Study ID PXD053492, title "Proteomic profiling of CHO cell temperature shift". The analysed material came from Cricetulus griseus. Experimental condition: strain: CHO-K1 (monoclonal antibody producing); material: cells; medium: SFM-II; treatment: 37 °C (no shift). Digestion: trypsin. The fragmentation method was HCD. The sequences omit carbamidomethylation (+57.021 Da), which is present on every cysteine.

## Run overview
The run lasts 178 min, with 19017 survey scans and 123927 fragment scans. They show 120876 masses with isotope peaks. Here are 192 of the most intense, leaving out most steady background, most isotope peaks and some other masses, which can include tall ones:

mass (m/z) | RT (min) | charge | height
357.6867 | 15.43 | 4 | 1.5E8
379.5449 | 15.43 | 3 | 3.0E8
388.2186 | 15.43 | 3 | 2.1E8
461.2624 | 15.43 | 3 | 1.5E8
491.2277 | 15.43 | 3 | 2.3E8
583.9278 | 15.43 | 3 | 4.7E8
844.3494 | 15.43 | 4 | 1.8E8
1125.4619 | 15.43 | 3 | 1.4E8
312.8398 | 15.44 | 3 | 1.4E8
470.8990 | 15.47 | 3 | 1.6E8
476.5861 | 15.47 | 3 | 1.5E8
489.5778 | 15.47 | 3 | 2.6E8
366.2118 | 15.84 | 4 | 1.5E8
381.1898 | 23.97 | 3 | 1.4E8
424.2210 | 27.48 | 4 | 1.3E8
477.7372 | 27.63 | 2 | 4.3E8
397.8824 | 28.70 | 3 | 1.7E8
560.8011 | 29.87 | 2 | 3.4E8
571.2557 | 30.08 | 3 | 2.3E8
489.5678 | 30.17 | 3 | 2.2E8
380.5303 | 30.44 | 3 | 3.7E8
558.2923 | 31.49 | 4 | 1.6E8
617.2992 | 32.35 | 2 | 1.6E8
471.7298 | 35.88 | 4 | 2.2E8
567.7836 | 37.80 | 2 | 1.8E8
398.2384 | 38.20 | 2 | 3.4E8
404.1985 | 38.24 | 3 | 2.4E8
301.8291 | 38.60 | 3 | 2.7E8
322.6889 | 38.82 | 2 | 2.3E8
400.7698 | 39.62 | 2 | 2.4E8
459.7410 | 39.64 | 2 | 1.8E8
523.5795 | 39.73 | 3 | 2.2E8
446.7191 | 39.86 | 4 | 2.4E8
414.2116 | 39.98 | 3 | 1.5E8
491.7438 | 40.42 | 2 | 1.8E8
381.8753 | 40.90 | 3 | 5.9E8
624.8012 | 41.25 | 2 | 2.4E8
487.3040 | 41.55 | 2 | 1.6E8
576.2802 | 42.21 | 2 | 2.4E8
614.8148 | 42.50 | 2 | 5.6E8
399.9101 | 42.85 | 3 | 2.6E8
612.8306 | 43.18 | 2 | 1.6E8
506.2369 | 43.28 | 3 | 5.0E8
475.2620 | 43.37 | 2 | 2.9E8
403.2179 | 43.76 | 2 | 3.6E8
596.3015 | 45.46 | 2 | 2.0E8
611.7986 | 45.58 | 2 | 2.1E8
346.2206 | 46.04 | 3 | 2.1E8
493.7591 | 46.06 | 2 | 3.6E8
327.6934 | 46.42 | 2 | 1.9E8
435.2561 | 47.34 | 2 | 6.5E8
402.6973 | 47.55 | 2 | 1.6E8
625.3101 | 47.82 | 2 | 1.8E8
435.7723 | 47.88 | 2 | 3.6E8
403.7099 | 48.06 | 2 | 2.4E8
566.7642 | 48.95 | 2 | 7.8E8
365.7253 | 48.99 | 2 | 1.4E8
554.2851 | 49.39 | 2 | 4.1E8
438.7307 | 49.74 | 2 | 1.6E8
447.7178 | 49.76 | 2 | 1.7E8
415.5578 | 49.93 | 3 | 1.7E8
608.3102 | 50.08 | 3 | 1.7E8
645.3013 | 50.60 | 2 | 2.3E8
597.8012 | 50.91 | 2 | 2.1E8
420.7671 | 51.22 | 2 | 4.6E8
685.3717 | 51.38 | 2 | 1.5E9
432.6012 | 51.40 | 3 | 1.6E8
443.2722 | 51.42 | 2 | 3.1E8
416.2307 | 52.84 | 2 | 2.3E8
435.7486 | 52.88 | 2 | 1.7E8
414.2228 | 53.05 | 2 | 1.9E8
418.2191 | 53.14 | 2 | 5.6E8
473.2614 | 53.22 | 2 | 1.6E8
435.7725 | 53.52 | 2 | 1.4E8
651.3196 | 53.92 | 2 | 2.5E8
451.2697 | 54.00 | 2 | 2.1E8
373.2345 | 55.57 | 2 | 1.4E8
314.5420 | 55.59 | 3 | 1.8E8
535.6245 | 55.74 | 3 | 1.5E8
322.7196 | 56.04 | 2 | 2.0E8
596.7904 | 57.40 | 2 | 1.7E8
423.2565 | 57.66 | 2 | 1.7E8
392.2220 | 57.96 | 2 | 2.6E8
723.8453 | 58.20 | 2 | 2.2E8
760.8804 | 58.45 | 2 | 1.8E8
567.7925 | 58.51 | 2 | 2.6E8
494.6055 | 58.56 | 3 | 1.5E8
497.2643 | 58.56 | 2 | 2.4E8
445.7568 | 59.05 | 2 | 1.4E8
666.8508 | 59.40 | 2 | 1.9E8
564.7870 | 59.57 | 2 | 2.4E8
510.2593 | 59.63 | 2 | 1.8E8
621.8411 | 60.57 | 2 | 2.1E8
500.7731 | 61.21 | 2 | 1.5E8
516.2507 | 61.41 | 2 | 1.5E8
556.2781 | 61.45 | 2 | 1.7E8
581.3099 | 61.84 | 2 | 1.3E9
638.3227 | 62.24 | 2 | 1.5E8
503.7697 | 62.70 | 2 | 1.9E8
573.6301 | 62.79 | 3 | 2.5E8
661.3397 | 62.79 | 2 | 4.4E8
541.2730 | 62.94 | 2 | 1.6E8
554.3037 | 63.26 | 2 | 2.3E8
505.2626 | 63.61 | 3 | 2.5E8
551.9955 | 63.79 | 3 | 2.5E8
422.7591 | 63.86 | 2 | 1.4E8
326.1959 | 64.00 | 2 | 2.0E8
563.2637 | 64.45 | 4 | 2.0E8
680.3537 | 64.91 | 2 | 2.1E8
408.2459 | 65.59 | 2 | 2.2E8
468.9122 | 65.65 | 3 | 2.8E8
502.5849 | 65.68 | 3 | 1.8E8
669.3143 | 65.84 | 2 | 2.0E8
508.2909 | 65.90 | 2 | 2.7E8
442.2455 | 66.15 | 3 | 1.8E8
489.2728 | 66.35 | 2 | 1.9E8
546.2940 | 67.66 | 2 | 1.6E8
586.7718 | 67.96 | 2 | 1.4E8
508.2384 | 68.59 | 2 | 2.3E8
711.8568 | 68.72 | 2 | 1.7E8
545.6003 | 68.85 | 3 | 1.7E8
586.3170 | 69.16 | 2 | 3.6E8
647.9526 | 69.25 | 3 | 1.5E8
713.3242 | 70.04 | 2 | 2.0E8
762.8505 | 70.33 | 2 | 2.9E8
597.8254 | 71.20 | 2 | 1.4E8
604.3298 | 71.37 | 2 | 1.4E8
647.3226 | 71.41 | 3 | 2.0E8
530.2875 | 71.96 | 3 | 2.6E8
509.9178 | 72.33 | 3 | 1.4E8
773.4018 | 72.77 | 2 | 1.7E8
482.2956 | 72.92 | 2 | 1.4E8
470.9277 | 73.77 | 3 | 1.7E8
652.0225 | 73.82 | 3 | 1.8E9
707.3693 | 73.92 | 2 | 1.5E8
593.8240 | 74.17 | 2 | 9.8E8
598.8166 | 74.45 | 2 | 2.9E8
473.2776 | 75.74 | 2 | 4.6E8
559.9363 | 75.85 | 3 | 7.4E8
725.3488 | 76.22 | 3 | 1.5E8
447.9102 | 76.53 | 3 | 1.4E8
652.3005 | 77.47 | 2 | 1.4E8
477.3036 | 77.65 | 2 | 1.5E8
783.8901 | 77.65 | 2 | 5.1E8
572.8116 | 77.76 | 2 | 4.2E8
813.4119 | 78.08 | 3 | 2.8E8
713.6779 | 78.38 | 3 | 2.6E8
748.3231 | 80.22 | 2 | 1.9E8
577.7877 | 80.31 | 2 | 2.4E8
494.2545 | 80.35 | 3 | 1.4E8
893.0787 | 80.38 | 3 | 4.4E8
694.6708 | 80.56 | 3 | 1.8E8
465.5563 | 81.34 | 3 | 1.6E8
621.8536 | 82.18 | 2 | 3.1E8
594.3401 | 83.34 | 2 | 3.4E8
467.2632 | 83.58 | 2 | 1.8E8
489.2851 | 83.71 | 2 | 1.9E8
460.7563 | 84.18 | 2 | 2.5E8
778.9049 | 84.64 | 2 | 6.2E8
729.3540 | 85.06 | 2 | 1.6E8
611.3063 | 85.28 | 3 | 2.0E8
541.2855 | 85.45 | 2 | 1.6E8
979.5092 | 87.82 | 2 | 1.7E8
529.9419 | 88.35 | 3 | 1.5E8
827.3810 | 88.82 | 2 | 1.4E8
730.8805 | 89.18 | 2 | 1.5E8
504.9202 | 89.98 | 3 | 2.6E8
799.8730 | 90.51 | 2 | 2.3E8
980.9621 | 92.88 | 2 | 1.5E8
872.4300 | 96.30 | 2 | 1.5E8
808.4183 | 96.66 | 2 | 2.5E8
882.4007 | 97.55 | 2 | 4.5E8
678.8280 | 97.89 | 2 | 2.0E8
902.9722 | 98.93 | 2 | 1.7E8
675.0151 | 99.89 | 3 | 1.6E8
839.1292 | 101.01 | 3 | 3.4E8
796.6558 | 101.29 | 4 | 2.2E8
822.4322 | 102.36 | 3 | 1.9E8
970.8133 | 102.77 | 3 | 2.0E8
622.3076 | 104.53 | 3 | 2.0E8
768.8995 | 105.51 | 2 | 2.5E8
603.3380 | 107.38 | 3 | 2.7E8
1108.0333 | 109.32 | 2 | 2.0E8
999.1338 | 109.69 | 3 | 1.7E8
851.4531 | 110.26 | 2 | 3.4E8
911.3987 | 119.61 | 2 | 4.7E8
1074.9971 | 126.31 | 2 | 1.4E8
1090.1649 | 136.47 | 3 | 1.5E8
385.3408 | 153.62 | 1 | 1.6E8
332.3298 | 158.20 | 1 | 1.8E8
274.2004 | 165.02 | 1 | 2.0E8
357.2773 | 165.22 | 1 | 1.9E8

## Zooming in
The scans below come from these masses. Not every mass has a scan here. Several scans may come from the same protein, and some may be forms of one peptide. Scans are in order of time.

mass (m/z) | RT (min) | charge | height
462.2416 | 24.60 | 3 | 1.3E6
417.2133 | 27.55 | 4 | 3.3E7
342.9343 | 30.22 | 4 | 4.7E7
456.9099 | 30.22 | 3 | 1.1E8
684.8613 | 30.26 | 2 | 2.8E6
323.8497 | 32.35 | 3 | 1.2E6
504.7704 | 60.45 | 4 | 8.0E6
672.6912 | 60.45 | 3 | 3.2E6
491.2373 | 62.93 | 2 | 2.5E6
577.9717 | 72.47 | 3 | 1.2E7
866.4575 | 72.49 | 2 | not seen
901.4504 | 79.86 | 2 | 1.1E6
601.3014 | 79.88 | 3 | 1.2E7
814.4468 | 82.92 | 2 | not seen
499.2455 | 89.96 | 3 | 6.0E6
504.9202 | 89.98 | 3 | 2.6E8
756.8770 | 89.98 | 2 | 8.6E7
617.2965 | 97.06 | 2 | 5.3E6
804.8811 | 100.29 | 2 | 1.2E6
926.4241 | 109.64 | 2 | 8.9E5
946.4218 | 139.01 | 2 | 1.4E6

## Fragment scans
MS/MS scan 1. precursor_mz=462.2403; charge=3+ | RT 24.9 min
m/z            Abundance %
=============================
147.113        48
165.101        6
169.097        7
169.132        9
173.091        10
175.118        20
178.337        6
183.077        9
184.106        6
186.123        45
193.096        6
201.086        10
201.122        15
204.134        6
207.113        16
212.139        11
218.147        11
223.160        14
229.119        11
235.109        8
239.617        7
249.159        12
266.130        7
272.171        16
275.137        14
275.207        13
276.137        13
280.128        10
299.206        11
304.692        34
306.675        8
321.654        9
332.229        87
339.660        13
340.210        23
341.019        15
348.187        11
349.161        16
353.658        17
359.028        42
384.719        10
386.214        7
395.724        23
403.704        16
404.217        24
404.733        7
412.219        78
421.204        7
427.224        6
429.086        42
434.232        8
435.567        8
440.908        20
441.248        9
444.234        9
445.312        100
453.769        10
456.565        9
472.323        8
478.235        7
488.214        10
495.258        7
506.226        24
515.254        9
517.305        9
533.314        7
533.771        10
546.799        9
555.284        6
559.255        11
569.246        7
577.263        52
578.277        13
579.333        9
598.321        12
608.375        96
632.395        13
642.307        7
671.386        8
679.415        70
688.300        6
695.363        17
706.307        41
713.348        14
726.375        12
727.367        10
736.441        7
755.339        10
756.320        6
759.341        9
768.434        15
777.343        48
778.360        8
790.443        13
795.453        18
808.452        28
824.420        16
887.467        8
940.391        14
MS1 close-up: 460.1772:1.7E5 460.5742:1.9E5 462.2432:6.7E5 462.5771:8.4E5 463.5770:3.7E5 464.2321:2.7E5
Best candidate: M[+15.9949]KETAEAYLGKK [0.99]
Annotated peaks: 147.113 (y1), 275.207 (y2), 332.229 (y3), 445.312 (y4), 223.160 (y4 2+), 608.375 (y5), 304.692 (y5 2+), 679.415 (y6), 340.210 (y6 2+), 808.452 (y7), 404.733 (y7 2+), 276.137 (b2), 506.226 (b4), 577.263 (b5), 706.307 (b6), 353.658 (b6 2+), 777.343 (b7), 790.443 (y7-H2O), 395.724 (y7-H2O 2+), 212.139 (b2-CH4SO), 488.214 (b4-H2O), 559.255 (b5-H2O), 280.128 (b5-H2O 2+), 642.307 (b6-CH4SO), 688.300 (b6-H2O), 713.348 (b7-CH4SO), 478.235 (a4), 440.908 (prec-CH4SO 3+), 456.565 (prec-NH3 3+), 173.091 (int TA), 183.077 (int AE-H2O), 186.123 (int GK), 201.086 (int AE), 207.113 (int AY-CO), 235.109 (int AY), 299.206 (int LGK)

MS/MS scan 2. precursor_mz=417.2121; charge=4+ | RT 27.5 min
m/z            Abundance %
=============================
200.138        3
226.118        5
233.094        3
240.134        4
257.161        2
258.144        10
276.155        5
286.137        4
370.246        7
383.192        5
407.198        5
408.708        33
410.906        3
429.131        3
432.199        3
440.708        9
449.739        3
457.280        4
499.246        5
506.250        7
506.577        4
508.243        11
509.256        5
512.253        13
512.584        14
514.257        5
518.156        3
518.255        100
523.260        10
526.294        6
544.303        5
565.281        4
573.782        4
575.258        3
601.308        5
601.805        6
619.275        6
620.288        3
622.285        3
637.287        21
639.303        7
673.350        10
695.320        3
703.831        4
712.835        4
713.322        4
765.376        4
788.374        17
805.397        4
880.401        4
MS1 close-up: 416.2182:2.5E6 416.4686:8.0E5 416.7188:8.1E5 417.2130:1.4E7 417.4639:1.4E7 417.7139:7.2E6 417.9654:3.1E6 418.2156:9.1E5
Best candidate: LGGK[+14.0157]LSSEDKETMEK [0.70] or LGGKLSSE[+14.0157]DKETMEK [0.15]
Annotated peaks (best match): 276.155 (y2), 407.198 (y3), 508.243 (y4), 637.287 (y5), 765.376 (y6), 383.192 (y6 2+), 880.401 (y7), 440.708 (y7 2+), 499.246 (y13 3+), 518.255 (y14 3+), 370.246 (b4), 258.144 (y2-H2O), 619.275 (y5-H2O), 432.199 (y7-NH3 2+), 200.138 (a3), 233.094 (int TM), 257.161 (int GGK[+14.0157])

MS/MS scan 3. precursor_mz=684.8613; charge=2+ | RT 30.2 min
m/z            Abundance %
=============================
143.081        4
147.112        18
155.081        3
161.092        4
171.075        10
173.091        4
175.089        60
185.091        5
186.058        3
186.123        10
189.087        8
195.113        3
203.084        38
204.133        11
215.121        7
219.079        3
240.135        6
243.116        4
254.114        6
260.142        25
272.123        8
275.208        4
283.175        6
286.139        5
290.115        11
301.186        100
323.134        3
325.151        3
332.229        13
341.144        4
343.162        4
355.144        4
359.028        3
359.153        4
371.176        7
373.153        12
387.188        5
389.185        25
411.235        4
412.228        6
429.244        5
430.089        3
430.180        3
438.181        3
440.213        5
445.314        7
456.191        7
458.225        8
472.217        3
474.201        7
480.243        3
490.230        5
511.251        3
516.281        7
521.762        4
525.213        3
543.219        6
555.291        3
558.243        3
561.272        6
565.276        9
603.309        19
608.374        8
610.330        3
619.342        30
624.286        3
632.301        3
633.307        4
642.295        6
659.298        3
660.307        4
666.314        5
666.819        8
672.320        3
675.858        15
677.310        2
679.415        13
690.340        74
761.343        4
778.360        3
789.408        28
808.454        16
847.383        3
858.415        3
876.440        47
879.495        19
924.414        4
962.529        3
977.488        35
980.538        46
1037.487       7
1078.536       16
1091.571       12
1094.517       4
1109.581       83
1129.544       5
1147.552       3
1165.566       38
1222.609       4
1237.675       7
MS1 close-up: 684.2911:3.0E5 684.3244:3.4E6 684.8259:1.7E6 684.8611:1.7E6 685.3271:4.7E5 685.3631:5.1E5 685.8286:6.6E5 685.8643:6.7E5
Compared with scan 1, the neutral mass is about 15.99 Da lighter. Shared peaks include scan 1's y1, y2, y3, y4, y5, y6 and y7. Shifted by that mass: that scan's b2 to 260.142, b4 to 490.230, b5 to 561.272, b7 to 761.343.
Best candidate: MKETAEAYLGKK [0.99]
Annotated peaks: 147.112 (y1), 275.208 (y2), 332.229 (y3), 445.314 (y4), 608.374 (y5), 679.415 (y6), 808.454 (y7), 879.495 (y8), 980.538 (y9), 1109.581 (y10), 555.291 (y10 2+), 1237.675 (y11), 619.342 (y11 2+), 260.142 (b2), 389.185 (b3), 490.230 (b4), 561.272 (b5), 761.343 (b7), 924.414 (b8), 1037.487 (b9), 1094.517 (b10), 1222.609 (b11), 962.529 (y9-H2O), 1091.571 (y10-H2O), 610.330 (y11-H2O 2+), 243.116 (b2-NH3), 371.176 (b3-H2O), 472.217 (b4-H2O), 675.858 (prec-H2O 2+), 254.114 (int AEA-H2O), 272.123 (int AEA)
Probable second peptide in the scan: AMSTTSVSSSQPGK (2+), giving 203.084 (b2), 204.133 (y2), 290.115 (b3), 301.186 (y3), 429.244 (y4), 603.309 (y6), 690.340 (y7), 789.408 (y8), 876.440 (y9), 977.488 (y10), 1078.536 (y11), 1165.566 (y12)

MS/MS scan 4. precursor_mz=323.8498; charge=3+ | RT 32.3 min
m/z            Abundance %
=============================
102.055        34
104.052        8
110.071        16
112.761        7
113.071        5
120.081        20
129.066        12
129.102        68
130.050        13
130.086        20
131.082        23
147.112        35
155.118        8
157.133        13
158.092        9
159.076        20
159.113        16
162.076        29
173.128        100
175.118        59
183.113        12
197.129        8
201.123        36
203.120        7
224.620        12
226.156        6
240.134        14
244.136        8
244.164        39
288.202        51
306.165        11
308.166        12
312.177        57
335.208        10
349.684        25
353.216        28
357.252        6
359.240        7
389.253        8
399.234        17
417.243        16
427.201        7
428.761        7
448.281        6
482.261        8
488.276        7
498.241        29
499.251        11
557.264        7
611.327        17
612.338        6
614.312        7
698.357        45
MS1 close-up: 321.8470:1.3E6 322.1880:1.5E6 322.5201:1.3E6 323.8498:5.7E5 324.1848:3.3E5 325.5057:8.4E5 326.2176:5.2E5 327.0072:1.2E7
Best candidate: [-17.0265]-QKLEEALR [0.85]
Annotated peaks: 175.118 (y1), 288.202 (y2), 359.240 (y3), 488.276 (y4), 240.134 (b2), 353.216 (b3), 482.261 (b4), 158.092 (y1-NH3), 335.208 (b3-H2O), 102.055 (immonium E)

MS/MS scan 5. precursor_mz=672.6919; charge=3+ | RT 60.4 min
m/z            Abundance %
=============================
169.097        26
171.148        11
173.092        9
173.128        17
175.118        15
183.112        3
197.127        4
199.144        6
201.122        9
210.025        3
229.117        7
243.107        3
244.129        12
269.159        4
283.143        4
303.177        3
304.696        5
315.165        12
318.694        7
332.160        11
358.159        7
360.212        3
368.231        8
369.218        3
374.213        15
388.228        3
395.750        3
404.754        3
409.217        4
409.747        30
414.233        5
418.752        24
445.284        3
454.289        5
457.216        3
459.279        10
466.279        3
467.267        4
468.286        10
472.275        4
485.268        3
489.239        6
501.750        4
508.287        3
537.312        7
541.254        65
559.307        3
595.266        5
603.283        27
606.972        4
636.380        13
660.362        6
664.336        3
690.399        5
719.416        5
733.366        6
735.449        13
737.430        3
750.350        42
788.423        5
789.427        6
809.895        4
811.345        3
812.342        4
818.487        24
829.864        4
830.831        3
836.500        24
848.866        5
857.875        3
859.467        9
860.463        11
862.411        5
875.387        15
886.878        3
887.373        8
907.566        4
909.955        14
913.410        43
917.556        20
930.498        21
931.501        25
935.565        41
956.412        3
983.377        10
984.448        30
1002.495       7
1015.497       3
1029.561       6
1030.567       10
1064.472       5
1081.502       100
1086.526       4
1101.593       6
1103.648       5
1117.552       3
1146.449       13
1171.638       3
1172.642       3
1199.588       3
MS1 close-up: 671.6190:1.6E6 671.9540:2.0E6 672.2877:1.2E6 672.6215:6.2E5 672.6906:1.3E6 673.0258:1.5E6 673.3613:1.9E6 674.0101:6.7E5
Best candidate: KVTHAVVTVPAYFNDAQR [0.99]
Annotated peaks: 175.118 (y1), 303.177 (y2), 374.213 (y3), 489.239 (y4), 603.283 (y5), 750.350 (y6), 913.410 (y7), 984.448 (y8), 1081.502 (y9), 541.254 (y9 2+), 466.279 (b4), 537.312 (b5), 269.159 (b5 2+), 636.380 (b6), 318.694 (b6 2+), 735.449 (b7), 368.231 (b7 2+), 836.500 (b8), 418.752 (b8 2+), 935.565 (b9), 468.286 (b9 2+), 1103.648 (b11), 1064.472 (y9-NH3), 818.487 (b8-H2O), 409.747 (b8-H2O 2+), 917.556 (b9-H2O), 459.279 (b9-H2O 2+), 907.566 (a9), 169.097 (int PA), 171.148 (int VV-CO), 173.128 (int VT-CO), 183.112 (int VT-H2O), 197.127 (int VP), 199.144 (int VV), 201.122 (int VT), 332.160 (int PAY), 409.217 (int VTHA)
Probable second peptide in the scan: TAAAVAAQSGILDR (2+), giving 173.092 (b2), 244.129 (b3), 315.165 (b4), 414.233 (b5), 485.268 (b6), 660.362 (y6), 788.423 (y7), 930.498 (y9), 1029.561 (y10), 1171.638 (y12)

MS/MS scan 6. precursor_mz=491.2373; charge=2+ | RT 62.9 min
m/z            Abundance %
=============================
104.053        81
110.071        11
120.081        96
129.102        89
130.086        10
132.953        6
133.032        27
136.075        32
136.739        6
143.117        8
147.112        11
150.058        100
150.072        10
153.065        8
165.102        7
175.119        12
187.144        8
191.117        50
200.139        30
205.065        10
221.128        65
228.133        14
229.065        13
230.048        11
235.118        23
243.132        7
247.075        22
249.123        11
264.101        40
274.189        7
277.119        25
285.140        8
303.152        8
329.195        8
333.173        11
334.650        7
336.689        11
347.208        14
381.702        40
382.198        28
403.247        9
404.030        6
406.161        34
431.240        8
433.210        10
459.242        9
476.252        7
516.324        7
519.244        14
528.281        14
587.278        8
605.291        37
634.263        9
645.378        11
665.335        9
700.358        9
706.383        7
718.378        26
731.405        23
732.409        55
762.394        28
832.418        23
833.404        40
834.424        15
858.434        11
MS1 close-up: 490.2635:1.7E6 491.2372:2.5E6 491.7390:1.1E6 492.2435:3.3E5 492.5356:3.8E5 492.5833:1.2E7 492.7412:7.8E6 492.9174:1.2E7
Best candidate: AKFEELNM [0.99]
Annotated peaks: 150.058 (y1), 264.101 (y2), 200.139 (b2), 347.208 (b3), 476.252 (b4), 605.291 (b5), 303.152 (b5 2+), 718.378 (b6), 832.418 (b7), 247.075 (y2-NH3), 329.195 (b3-H2O), 587.278 (b5-H2O), 700.358 (b6-H2O), 406.161 (int FEE), 519.244 (int FEEL), 104.053 (immonium M), 120.081 (immonium F)

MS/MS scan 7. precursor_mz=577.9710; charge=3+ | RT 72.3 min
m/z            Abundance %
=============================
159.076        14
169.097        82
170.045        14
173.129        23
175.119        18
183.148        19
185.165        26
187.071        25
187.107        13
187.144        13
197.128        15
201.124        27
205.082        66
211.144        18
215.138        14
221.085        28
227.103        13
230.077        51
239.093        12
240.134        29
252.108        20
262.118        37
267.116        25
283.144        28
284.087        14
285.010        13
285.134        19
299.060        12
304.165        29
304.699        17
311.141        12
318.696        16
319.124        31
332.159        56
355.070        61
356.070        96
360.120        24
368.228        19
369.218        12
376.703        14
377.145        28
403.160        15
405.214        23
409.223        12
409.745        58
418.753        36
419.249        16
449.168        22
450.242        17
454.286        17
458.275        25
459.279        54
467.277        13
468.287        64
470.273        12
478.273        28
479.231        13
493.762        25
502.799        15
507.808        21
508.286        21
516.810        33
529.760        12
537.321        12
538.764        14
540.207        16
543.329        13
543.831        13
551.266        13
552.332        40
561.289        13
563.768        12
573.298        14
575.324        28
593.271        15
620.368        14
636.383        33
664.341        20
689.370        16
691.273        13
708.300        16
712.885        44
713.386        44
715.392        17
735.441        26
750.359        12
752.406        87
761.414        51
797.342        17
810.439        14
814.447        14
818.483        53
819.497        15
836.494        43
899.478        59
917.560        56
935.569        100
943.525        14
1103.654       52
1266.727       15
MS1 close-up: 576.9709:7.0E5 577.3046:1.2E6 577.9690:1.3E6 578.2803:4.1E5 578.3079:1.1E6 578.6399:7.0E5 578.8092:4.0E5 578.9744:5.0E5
Against scan 5, the neutral mass is about 284.16 Da lighter. The peaks in common include scan 5's b6 2+, b7, b7 2+, b8, b8 2+, b9, b9 2+ and b11. Moved by the same mass: scan 5's y4 to 205.082 (y2 here), y5 to 319.124 (y3 here), y9 to 797.342 (y7 here).
Best candidate: KVTHAVVTVPAYFNDA [0.99]
Annotated peaks: 205.082 (y2), 319.124 (y3), 797.342 (y7), 537.321 (b5), 636.383 (b6), 318.696 (b6 2+), 735.441 (b7), 368.228 (b7 2+), 836.494 (b8), 418.753 (b8 2+), 935.569 (b9), 468.287 (b9 2+), 516.810 (b10 2+), 1103.654 (b11), 552.332 (b11 2+), 1266.727 (b12), 187.071 (y2-H2O), 449.168 (y4-NH3), 211.144 (b2-NH3), 818.483 (b8-H2O), 409.745 (b8-H2O 2+), 917.560 (b9-H2O), 459.279 (b9-H2O 2+), 507.808 (b10-H2O 2+), 543.329 (b11-H2O 2+), 332.159 (int PAY), 377.145 (int FND), 479.231 (int PAYF), 540.207 (int YFND), 593.271 (int PAYFN), 708.300 (int PAYFND), 543.831 (b11-H2O 2+ isotope)

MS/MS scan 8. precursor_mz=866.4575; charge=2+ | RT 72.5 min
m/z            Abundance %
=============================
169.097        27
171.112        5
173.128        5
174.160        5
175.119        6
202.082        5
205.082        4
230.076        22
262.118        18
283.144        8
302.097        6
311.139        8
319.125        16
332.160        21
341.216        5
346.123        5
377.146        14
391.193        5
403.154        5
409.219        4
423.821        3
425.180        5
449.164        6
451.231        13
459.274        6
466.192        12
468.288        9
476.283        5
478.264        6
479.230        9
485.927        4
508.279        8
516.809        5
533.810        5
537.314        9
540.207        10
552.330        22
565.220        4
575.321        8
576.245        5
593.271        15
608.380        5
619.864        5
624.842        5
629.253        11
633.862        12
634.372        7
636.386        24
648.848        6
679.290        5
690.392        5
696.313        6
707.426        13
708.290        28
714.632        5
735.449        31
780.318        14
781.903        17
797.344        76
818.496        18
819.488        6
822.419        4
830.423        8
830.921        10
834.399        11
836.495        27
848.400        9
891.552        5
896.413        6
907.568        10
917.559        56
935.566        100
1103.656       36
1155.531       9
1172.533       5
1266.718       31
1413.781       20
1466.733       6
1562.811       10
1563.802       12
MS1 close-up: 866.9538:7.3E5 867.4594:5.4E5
Same neutral mass as scan 7, at another charge and at about the same time. Shared peaks include scan 7's b9 2+, b10 2+, b11, b11 2+, b12, y2, y3 and y7.
Best candidate: KVTHAVVTVPAYFNDA [0.99]
Annotated peaks: 205.082 (y2), 319.125 (y3), 466.192 (y4), 629.253 (y5), 797.344 (y7), 896.413 (y8), 537.314 (b5), 636.386 (b6), 735.449 (b7), 836.495 (b8), 935.566 (b9), 468.288 (b9 2+), 516.809 (b10 2+), 1103.656 (b11), 552.330 (b11 2+), 1266.718 (b12), 633.862 (b12 2+), 1413.781 (b13), 302.097 (y3-NH3), 449.164 (y4-NH3), 780.318 (y7-NH3), 818.496 (b8-H2O), 917.559 (b9-H2O), 907.568 (a9), 169.097 (int PA), 171.112 (int AV), 202.082 (int ND-CO), 230.076 (int ND), 262.118 (int FN), 283.144 (int YF-CO), 311.139 (int YF), 332.160 (int PAY), 377.146 (int FND), 409.219 (int VTHA), 425.180 (int YFN), 479.230 (int PAYF), 540.207 (int YFND), 593.271 (int PAYFN)

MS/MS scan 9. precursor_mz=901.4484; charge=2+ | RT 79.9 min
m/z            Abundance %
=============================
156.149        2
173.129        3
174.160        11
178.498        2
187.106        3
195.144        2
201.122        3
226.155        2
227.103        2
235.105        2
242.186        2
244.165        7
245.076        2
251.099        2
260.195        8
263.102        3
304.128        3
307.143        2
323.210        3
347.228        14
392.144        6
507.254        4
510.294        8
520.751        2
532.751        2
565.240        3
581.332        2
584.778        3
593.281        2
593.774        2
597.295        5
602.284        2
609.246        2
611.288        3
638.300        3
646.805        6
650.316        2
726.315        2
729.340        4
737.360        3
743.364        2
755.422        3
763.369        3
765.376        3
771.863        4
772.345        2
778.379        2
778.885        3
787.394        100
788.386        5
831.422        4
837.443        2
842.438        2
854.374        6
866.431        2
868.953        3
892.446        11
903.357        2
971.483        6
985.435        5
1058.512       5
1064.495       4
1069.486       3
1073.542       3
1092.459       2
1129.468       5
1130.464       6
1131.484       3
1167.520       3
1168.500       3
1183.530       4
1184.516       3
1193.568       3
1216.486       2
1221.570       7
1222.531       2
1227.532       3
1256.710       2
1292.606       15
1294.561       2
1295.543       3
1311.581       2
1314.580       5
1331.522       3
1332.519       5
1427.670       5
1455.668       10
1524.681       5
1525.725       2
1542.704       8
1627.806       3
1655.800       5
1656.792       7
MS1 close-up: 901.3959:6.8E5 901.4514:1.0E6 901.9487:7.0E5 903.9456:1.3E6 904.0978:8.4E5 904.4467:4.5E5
Best candidate: IDTRNELESYAYSLK [0.99]
Annotated peaks: 260.195 (y2), 347.228 (y3), 510.294 (y4), 581.332 (y5), 831.422 (y7), 1073.542 (y9), 787.394 (y13 2+), 729.340 (b6), 842.438 (b7), 971.483 (b8), 1058.512 (b9), 1221.570 (b10), 611.288 (b10 2+), 1292.606 (b11), 646.805 (b11 2+), 1455.668 (b12), 1542.704 (b13), 771.863 (b13 2+), 1655.800 (b14), 242.186 (y2-H2O), 593.281 (y10-NH3 2+), 650.316 (y11-NH3 2+), 778.379 (y13-H2O 2+), 778.885 (y13-NH3 2+), 520.751 (b9-H2O 2+), 602.284 (b10-H2O 2+), 638.300 (b11-NH3 2+), 1524.681 (b13-H2O), 201.122 (a2), 1427.670 (a12), 892.446 (prec-H2O 2+), 235.105 (int YA), 251.099 (int SY), 1656.792 (b14 isotope)

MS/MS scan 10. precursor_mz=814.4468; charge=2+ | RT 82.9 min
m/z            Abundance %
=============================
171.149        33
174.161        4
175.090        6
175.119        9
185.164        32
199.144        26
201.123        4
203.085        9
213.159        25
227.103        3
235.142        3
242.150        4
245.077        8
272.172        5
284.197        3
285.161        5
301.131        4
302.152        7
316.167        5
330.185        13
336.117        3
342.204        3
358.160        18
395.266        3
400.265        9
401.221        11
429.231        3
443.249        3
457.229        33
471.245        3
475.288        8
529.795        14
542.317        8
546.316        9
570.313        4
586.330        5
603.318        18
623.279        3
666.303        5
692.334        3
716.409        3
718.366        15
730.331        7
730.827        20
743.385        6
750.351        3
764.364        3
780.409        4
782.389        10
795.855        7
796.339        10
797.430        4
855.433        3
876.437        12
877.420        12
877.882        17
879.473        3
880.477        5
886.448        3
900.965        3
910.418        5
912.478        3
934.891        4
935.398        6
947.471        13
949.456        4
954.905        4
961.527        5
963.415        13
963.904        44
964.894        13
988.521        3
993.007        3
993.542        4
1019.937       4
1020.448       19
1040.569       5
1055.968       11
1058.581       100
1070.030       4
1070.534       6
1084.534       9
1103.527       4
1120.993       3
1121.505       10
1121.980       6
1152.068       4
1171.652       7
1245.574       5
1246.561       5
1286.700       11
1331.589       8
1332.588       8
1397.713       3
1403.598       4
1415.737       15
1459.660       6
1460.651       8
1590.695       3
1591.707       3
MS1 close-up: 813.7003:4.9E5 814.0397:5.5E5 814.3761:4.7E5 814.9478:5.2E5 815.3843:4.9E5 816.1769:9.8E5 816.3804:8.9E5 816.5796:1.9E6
Best candidate: VIEDLPSNTLASGALK [0.90]
Annotated peaks: 475.288 (y5), 546.316 (y6), 961.527 (y10), 1058.581 (y11), 529.795 (y11 2+), 1171.652 (y12), 586.330 (y12 2+), 1286.700 (y13), 1415.737 (y14), 213.159 (b2), 342.204 (b3), 457.229 (b4), 570.313 (b5), 1040.569 (y11-H2O), 1397.713 (y14-H2O), 185.164 (a2), 429.231 (a4), 542.317 (a5), 242.150 (int GAL), 358.160 (int IED), 471.245 (int IEDL)
Probable second peptide in the scan: VVMALGDYMGASCHACIGGTNVR (3+), giving 175.119 (y1), 199.144 (b2), 330.185 (b3), 401.221 (b4), 603.318 (y6), 716.409 (y7), 876.437 (y8), 947.471 (y9), 1084.534 (y10), 1331.589 (y12), 1459.660 (y14), 1590.695 (y15)

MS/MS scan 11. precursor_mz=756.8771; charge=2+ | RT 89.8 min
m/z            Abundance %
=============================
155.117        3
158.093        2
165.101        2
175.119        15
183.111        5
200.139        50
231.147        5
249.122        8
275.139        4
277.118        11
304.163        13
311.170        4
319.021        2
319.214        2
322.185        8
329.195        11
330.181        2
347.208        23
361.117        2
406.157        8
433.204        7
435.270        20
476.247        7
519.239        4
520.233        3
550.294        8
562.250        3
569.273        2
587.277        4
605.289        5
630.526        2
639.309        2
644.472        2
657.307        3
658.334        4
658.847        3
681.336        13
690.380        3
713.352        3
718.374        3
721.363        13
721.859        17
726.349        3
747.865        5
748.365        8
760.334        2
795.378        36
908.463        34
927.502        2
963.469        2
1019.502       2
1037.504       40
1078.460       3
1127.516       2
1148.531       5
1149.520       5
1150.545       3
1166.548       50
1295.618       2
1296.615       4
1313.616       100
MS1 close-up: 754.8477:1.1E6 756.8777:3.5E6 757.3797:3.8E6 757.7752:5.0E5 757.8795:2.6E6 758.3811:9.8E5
Against scan 6, this peptide measures about 531.28 Da heavier. Recurring here: scan 6's b2, b3, b4, b5 and b6. Shifted by that mass: that scan's y1 to 681.336 (y5 here), y2 to 795.378 (y6 here).
Best candidate: AKFEELNMDLFR [0.99]
Annotated peaks: 175.119 (y1), 322.185 (y2), 435.270 (y3), 550.294 (y4), 681.336 (y5), 795.378 (y6), 908.463 (y7), 1037.504 (y8), 1166.548 (y9), 1313.616 (y10), 657.307 (y10 2+), 721.363 (y11 2+), 200.139 (b2), 347.208 (b3), 476.247 (b4), 605.289 (b5), 718.374 (b6), 158.093 (y1-NH3), 1019.502 (y8-H2O), 1148.531 (y9-H2O), 1149.520 (y9-NH3), 1295.618 (y10-H2O), 183.111 (b2-NH3), 329.195 (b3-H2O), 330.181 (b3-NH3), 587.277 (b5-H2O), 319.214 (a3), 690.380 (a6), 747.865 (prec-H2O 2+), 748.365 (prec-NH3 2+), 249.122 (int FE-CO), 277.118 (int FE), 361.117 (int NMD), 406.157 (int FEE), 519.239 (int FEEL), 721.859 (y11 2+ isotope), 1296.615 (y10-H2O isotope)

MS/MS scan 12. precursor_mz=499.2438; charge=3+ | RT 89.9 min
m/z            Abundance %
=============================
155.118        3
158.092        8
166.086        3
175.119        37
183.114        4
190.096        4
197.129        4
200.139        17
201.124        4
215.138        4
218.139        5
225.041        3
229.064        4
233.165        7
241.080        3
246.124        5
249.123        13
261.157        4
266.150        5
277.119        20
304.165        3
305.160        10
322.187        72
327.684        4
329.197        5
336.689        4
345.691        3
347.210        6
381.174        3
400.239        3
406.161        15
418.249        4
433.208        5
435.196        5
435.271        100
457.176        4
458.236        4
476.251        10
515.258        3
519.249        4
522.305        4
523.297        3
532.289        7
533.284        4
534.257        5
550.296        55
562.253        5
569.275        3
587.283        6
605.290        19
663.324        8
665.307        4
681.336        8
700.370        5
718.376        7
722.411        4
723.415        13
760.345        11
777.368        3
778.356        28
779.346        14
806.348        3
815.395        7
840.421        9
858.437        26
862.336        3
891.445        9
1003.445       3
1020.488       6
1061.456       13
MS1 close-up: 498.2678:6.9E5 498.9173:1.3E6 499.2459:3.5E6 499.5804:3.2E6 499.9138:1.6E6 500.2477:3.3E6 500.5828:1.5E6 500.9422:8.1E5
Compared with scan 11, this peptide measures about 17.03 Da lighter. The peaks in common include scan 11's b4, b5, b6, y1, y2, y3, y4 and y5. Moved by the same mass: that scan's y6 to 778.356, y7 to 891.445, y8 to 1020.488.
Best candidate: AKFEELN[-17.0265]MDLFR [0.90]
Annotated peaks: 175.119 (y1), 322.187 (y2), 435.271 (y3), 218.139 (y3 2+), 550.296 (y4), 681.336 (y5), 778.356 (y6), 891.445 (y7), 1020.488 (y8), 200.139 (b2), 347.210 (b3), 476.251 (b4), 605.290 (b5), 718.376 (b6), 815.395 (b7), 1061.456 (b9), 158.092 (y1-NH3), 305.160 (y2-NH3), 418.249 (y3-NH3), 532.289 (y4-H2O), 663.324 (y5-H2O), 760.345 (y6-H2O), 381.174 (y6-NH3 2+), 1003.445 (y8-NH3), 183.114 (b2-NH3), 329.197 (b3-H2O), 458.236 (b4-H2O), 587.283 (b5-H2O), 700.370 (b6-H2O), 229.064 (int N[-17.0265]M), 233.165 (int LF-CO), 249.123 (int FE-CO), 261.157 (int LF), 277.119 (int FE), 406.161 (int FEE), 457.176 (int LN[-17.0265]MD), 534.257 (int KFEE)

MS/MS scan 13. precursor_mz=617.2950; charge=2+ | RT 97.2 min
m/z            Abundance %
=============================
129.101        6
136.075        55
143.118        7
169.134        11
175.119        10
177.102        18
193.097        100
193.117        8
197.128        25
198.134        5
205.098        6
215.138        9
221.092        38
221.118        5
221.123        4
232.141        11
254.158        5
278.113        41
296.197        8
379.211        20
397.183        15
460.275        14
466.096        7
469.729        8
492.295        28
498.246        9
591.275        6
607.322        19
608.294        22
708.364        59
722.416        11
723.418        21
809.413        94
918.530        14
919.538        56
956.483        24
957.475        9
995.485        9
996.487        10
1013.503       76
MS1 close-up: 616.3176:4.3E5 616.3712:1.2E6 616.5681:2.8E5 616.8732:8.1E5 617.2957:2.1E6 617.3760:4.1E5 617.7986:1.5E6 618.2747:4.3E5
Best candidate: no reliable match

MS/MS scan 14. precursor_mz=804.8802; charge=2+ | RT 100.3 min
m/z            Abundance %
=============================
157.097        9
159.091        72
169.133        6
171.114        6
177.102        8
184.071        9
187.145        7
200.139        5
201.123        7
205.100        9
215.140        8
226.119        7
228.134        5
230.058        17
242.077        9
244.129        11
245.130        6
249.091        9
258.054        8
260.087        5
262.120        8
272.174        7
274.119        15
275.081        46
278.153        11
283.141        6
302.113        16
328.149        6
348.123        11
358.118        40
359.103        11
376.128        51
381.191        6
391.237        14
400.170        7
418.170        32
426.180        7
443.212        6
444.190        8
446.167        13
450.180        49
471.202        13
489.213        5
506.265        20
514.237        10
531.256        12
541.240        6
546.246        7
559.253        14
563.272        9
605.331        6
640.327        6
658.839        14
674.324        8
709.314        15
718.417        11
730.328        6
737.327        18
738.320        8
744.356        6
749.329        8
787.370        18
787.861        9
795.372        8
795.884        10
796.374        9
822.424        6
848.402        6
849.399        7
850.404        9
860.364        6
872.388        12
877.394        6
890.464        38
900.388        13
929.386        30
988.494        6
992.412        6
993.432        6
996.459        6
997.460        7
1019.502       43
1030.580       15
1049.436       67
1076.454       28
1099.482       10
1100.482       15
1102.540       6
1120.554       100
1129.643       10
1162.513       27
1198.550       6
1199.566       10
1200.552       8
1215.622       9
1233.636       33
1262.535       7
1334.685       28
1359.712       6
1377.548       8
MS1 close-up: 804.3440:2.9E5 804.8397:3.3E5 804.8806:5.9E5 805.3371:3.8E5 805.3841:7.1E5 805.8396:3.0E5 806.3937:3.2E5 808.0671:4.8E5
Best candidate: CNTLTEGDLVDLMK [0.99]
Annotated peaks: 278.153 (y2), 391.237 (y3), 506.265 (y4), 605.331 (y5), 718.417 (y6), 890.464 (y8), 1019.502 (y9), 1120.554 (y10), 1233.636 (y11), 1334.685 (y12), 275.081 (b2), 376.128 (b3), 489.213 (b4), 1102.540 (y10-H2O), 1215.622 (y11-H2O), 658.839 (y12-H2O 2+), 258.054 (b2-NH3), 358.118 (b3-H2O), 359.103 (b3-NH3), 471.202 (b4-H2O), 795.884 (prec-H2O 2+), 796.374 (prec-NH3 2+), 443.212 (int DLVD)

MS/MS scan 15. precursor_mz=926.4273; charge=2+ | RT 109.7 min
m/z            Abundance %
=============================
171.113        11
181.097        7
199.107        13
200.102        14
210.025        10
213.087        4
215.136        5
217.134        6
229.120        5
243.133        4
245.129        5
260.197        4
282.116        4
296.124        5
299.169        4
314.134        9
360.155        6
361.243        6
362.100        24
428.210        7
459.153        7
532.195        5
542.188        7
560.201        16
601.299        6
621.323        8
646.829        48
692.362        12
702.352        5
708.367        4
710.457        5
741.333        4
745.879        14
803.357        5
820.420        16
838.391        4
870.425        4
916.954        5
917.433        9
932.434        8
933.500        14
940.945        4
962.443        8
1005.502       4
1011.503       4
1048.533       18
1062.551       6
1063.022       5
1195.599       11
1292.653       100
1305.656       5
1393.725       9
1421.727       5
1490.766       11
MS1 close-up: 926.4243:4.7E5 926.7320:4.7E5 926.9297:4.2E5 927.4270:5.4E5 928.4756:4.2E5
Best candidate: MDDPTPFDIQAEMTLK [0.99]
Annotated peaks: 260.197 (y2), 361.243 (y3), 621.323 (y5), 692.362 (y6), 820.420 (y7), 933.500 (y8), 1048.533 (y9), 1195.599 (y10), 1292.653 (y11), 646.829 (y11 2+), 745.879 (y13 2+), 362.100 (b3), 459.153 (b4), 560.201 (b5), 542.188 (b5-H2O), 171.113 (int PT-CO), 181.097 (int PT-H2O), 199.107 (int PT), 200.102 (int QA), 213.087 (int DP), 217.134 (int PF-CO), 245.129 (int PF), 296.124 (int DPT-H2O), 314.134 (int DPT), 360.155 (int PFD), 428.210 (int DIQA), 601.299 (int PFDIQ)

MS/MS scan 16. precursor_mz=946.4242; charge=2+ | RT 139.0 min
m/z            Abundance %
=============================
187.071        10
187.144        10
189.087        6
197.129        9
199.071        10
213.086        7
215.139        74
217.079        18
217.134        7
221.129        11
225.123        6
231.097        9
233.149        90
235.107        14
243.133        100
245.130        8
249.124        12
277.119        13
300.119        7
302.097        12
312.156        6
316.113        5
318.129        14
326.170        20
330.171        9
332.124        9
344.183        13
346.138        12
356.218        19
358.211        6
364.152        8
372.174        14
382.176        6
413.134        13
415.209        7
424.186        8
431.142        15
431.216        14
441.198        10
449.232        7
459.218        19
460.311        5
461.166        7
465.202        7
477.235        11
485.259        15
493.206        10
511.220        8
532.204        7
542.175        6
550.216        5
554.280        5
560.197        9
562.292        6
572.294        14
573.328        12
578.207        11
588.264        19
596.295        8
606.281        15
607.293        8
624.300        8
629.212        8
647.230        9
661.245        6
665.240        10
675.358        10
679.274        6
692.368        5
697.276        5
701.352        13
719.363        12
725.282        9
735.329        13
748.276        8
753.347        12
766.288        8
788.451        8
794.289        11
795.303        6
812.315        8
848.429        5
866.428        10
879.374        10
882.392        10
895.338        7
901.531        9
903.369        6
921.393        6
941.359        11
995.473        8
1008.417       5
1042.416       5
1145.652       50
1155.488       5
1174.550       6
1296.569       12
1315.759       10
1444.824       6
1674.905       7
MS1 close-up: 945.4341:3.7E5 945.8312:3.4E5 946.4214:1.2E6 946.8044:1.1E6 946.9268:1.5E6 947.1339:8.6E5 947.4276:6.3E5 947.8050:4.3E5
Best candidate: IEIESFFEGEDFSETL [0.99]
Annotated peaks: 233.149 (y2), 449.232 (y4), 596.295 (y5), 243.133 (b2), 356.218 (b3), 485.259 (b4), 572.294 (b5), 719.363 (b6), 866.428 (b7), 995.473 (b8), 1296.569 (b11), 344.183 (y3-H2O), 431.216 (y4-H2O), 879.374 (y8-H2O), 1008.417 (y9-H2O), 1155.488 (y10-H2O), 225.123 (b2-H2O), 554.280 (b5-H2O), 701.352 (b6-H2O), 848.429 (b7-H2O), 215.139 (a2), 300.119 (int SET-H2O), 302.097 (int GED), 316.113 (int EGE), 318.129 (int SET), 346.138 (int ESF-H2O), 364.152 (int ESF), 372.174 (int EIE), 382.176 (int SFF), 424.186 (int FFE), 431.142 (int EGED), 465.202 (int FSET), 477.235 (int IESF), 511.220 (int ESFF)

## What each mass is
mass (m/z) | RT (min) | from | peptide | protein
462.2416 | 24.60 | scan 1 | M[+15.9949]KETAEAYLGKK | HSPA5
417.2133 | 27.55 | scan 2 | LGGK[+14.0157]LSSEDKETMEK (site uncertain) | HSPA5
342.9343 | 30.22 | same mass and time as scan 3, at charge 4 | MKETAEAYLGKK | HSPA5
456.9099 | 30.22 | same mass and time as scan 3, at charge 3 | MKETAEAYLGKK | HSPA5
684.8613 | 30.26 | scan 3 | MKETAEAYLGKK | HSPA5
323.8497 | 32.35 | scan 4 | [-17.0265]-QKLEEALR | Rassf5
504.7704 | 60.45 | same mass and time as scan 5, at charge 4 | KVTHAVVTVPAYFNDAQR | HSPA5
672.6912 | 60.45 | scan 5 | KVTHAVVTVPAYFNDAQR | HSPA5
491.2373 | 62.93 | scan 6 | AKFEELNM | HSPA5
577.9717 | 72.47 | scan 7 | KVTHAVVTVPAYFNDA | HSPA5
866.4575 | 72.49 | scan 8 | KVTHAVVTVPAYFNDA | HSPA5
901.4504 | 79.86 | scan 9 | IDTRNELESYAYSLK | HSPA5
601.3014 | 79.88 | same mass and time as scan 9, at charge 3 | IDTRNELESYAYSLK | HSPA5
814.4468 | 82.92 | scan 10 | VIEDLPSNTLASGALK | TBC1 domain family member 31 (A0A9J7K1R5)
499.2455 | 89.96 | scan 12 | AKFEELN[-17.0265]MDLFR | HSPA5
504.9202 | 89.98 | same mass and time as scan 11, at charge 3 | AKFEELNMDLFR | HSPA5
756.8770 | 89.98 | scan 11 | AKFEELNMDLFR | HSPA5
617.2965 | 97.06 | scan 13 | unassigned | -
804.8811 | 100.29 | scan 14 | CNTLTEGDLVDLMK | CHO-CR
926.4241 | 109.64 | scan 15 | MDDPTPFDIQAEMTLK | CHO-CR
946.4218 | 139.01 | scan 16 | IEIESFFEGEDFSETL | HSPA5

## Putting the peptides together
- Scans 1, 2, 3, 5, 6, 7, 8, 9, 11, 12 and 16: 8 peptides of Endoplasmic reticulum chaperone BiP (HSPA5, G3I8R9). These scans cover residues 153-181, 307-322, 325-336, 559-573 and 582-596 of its 654 residues.
- Scans 14 and 15: 2 peptides of Carbonyl reductase (NADPH) (CHO-CR, Q9JJN7). These scans cover residues 97-112 and 160-173 of its 277 residues.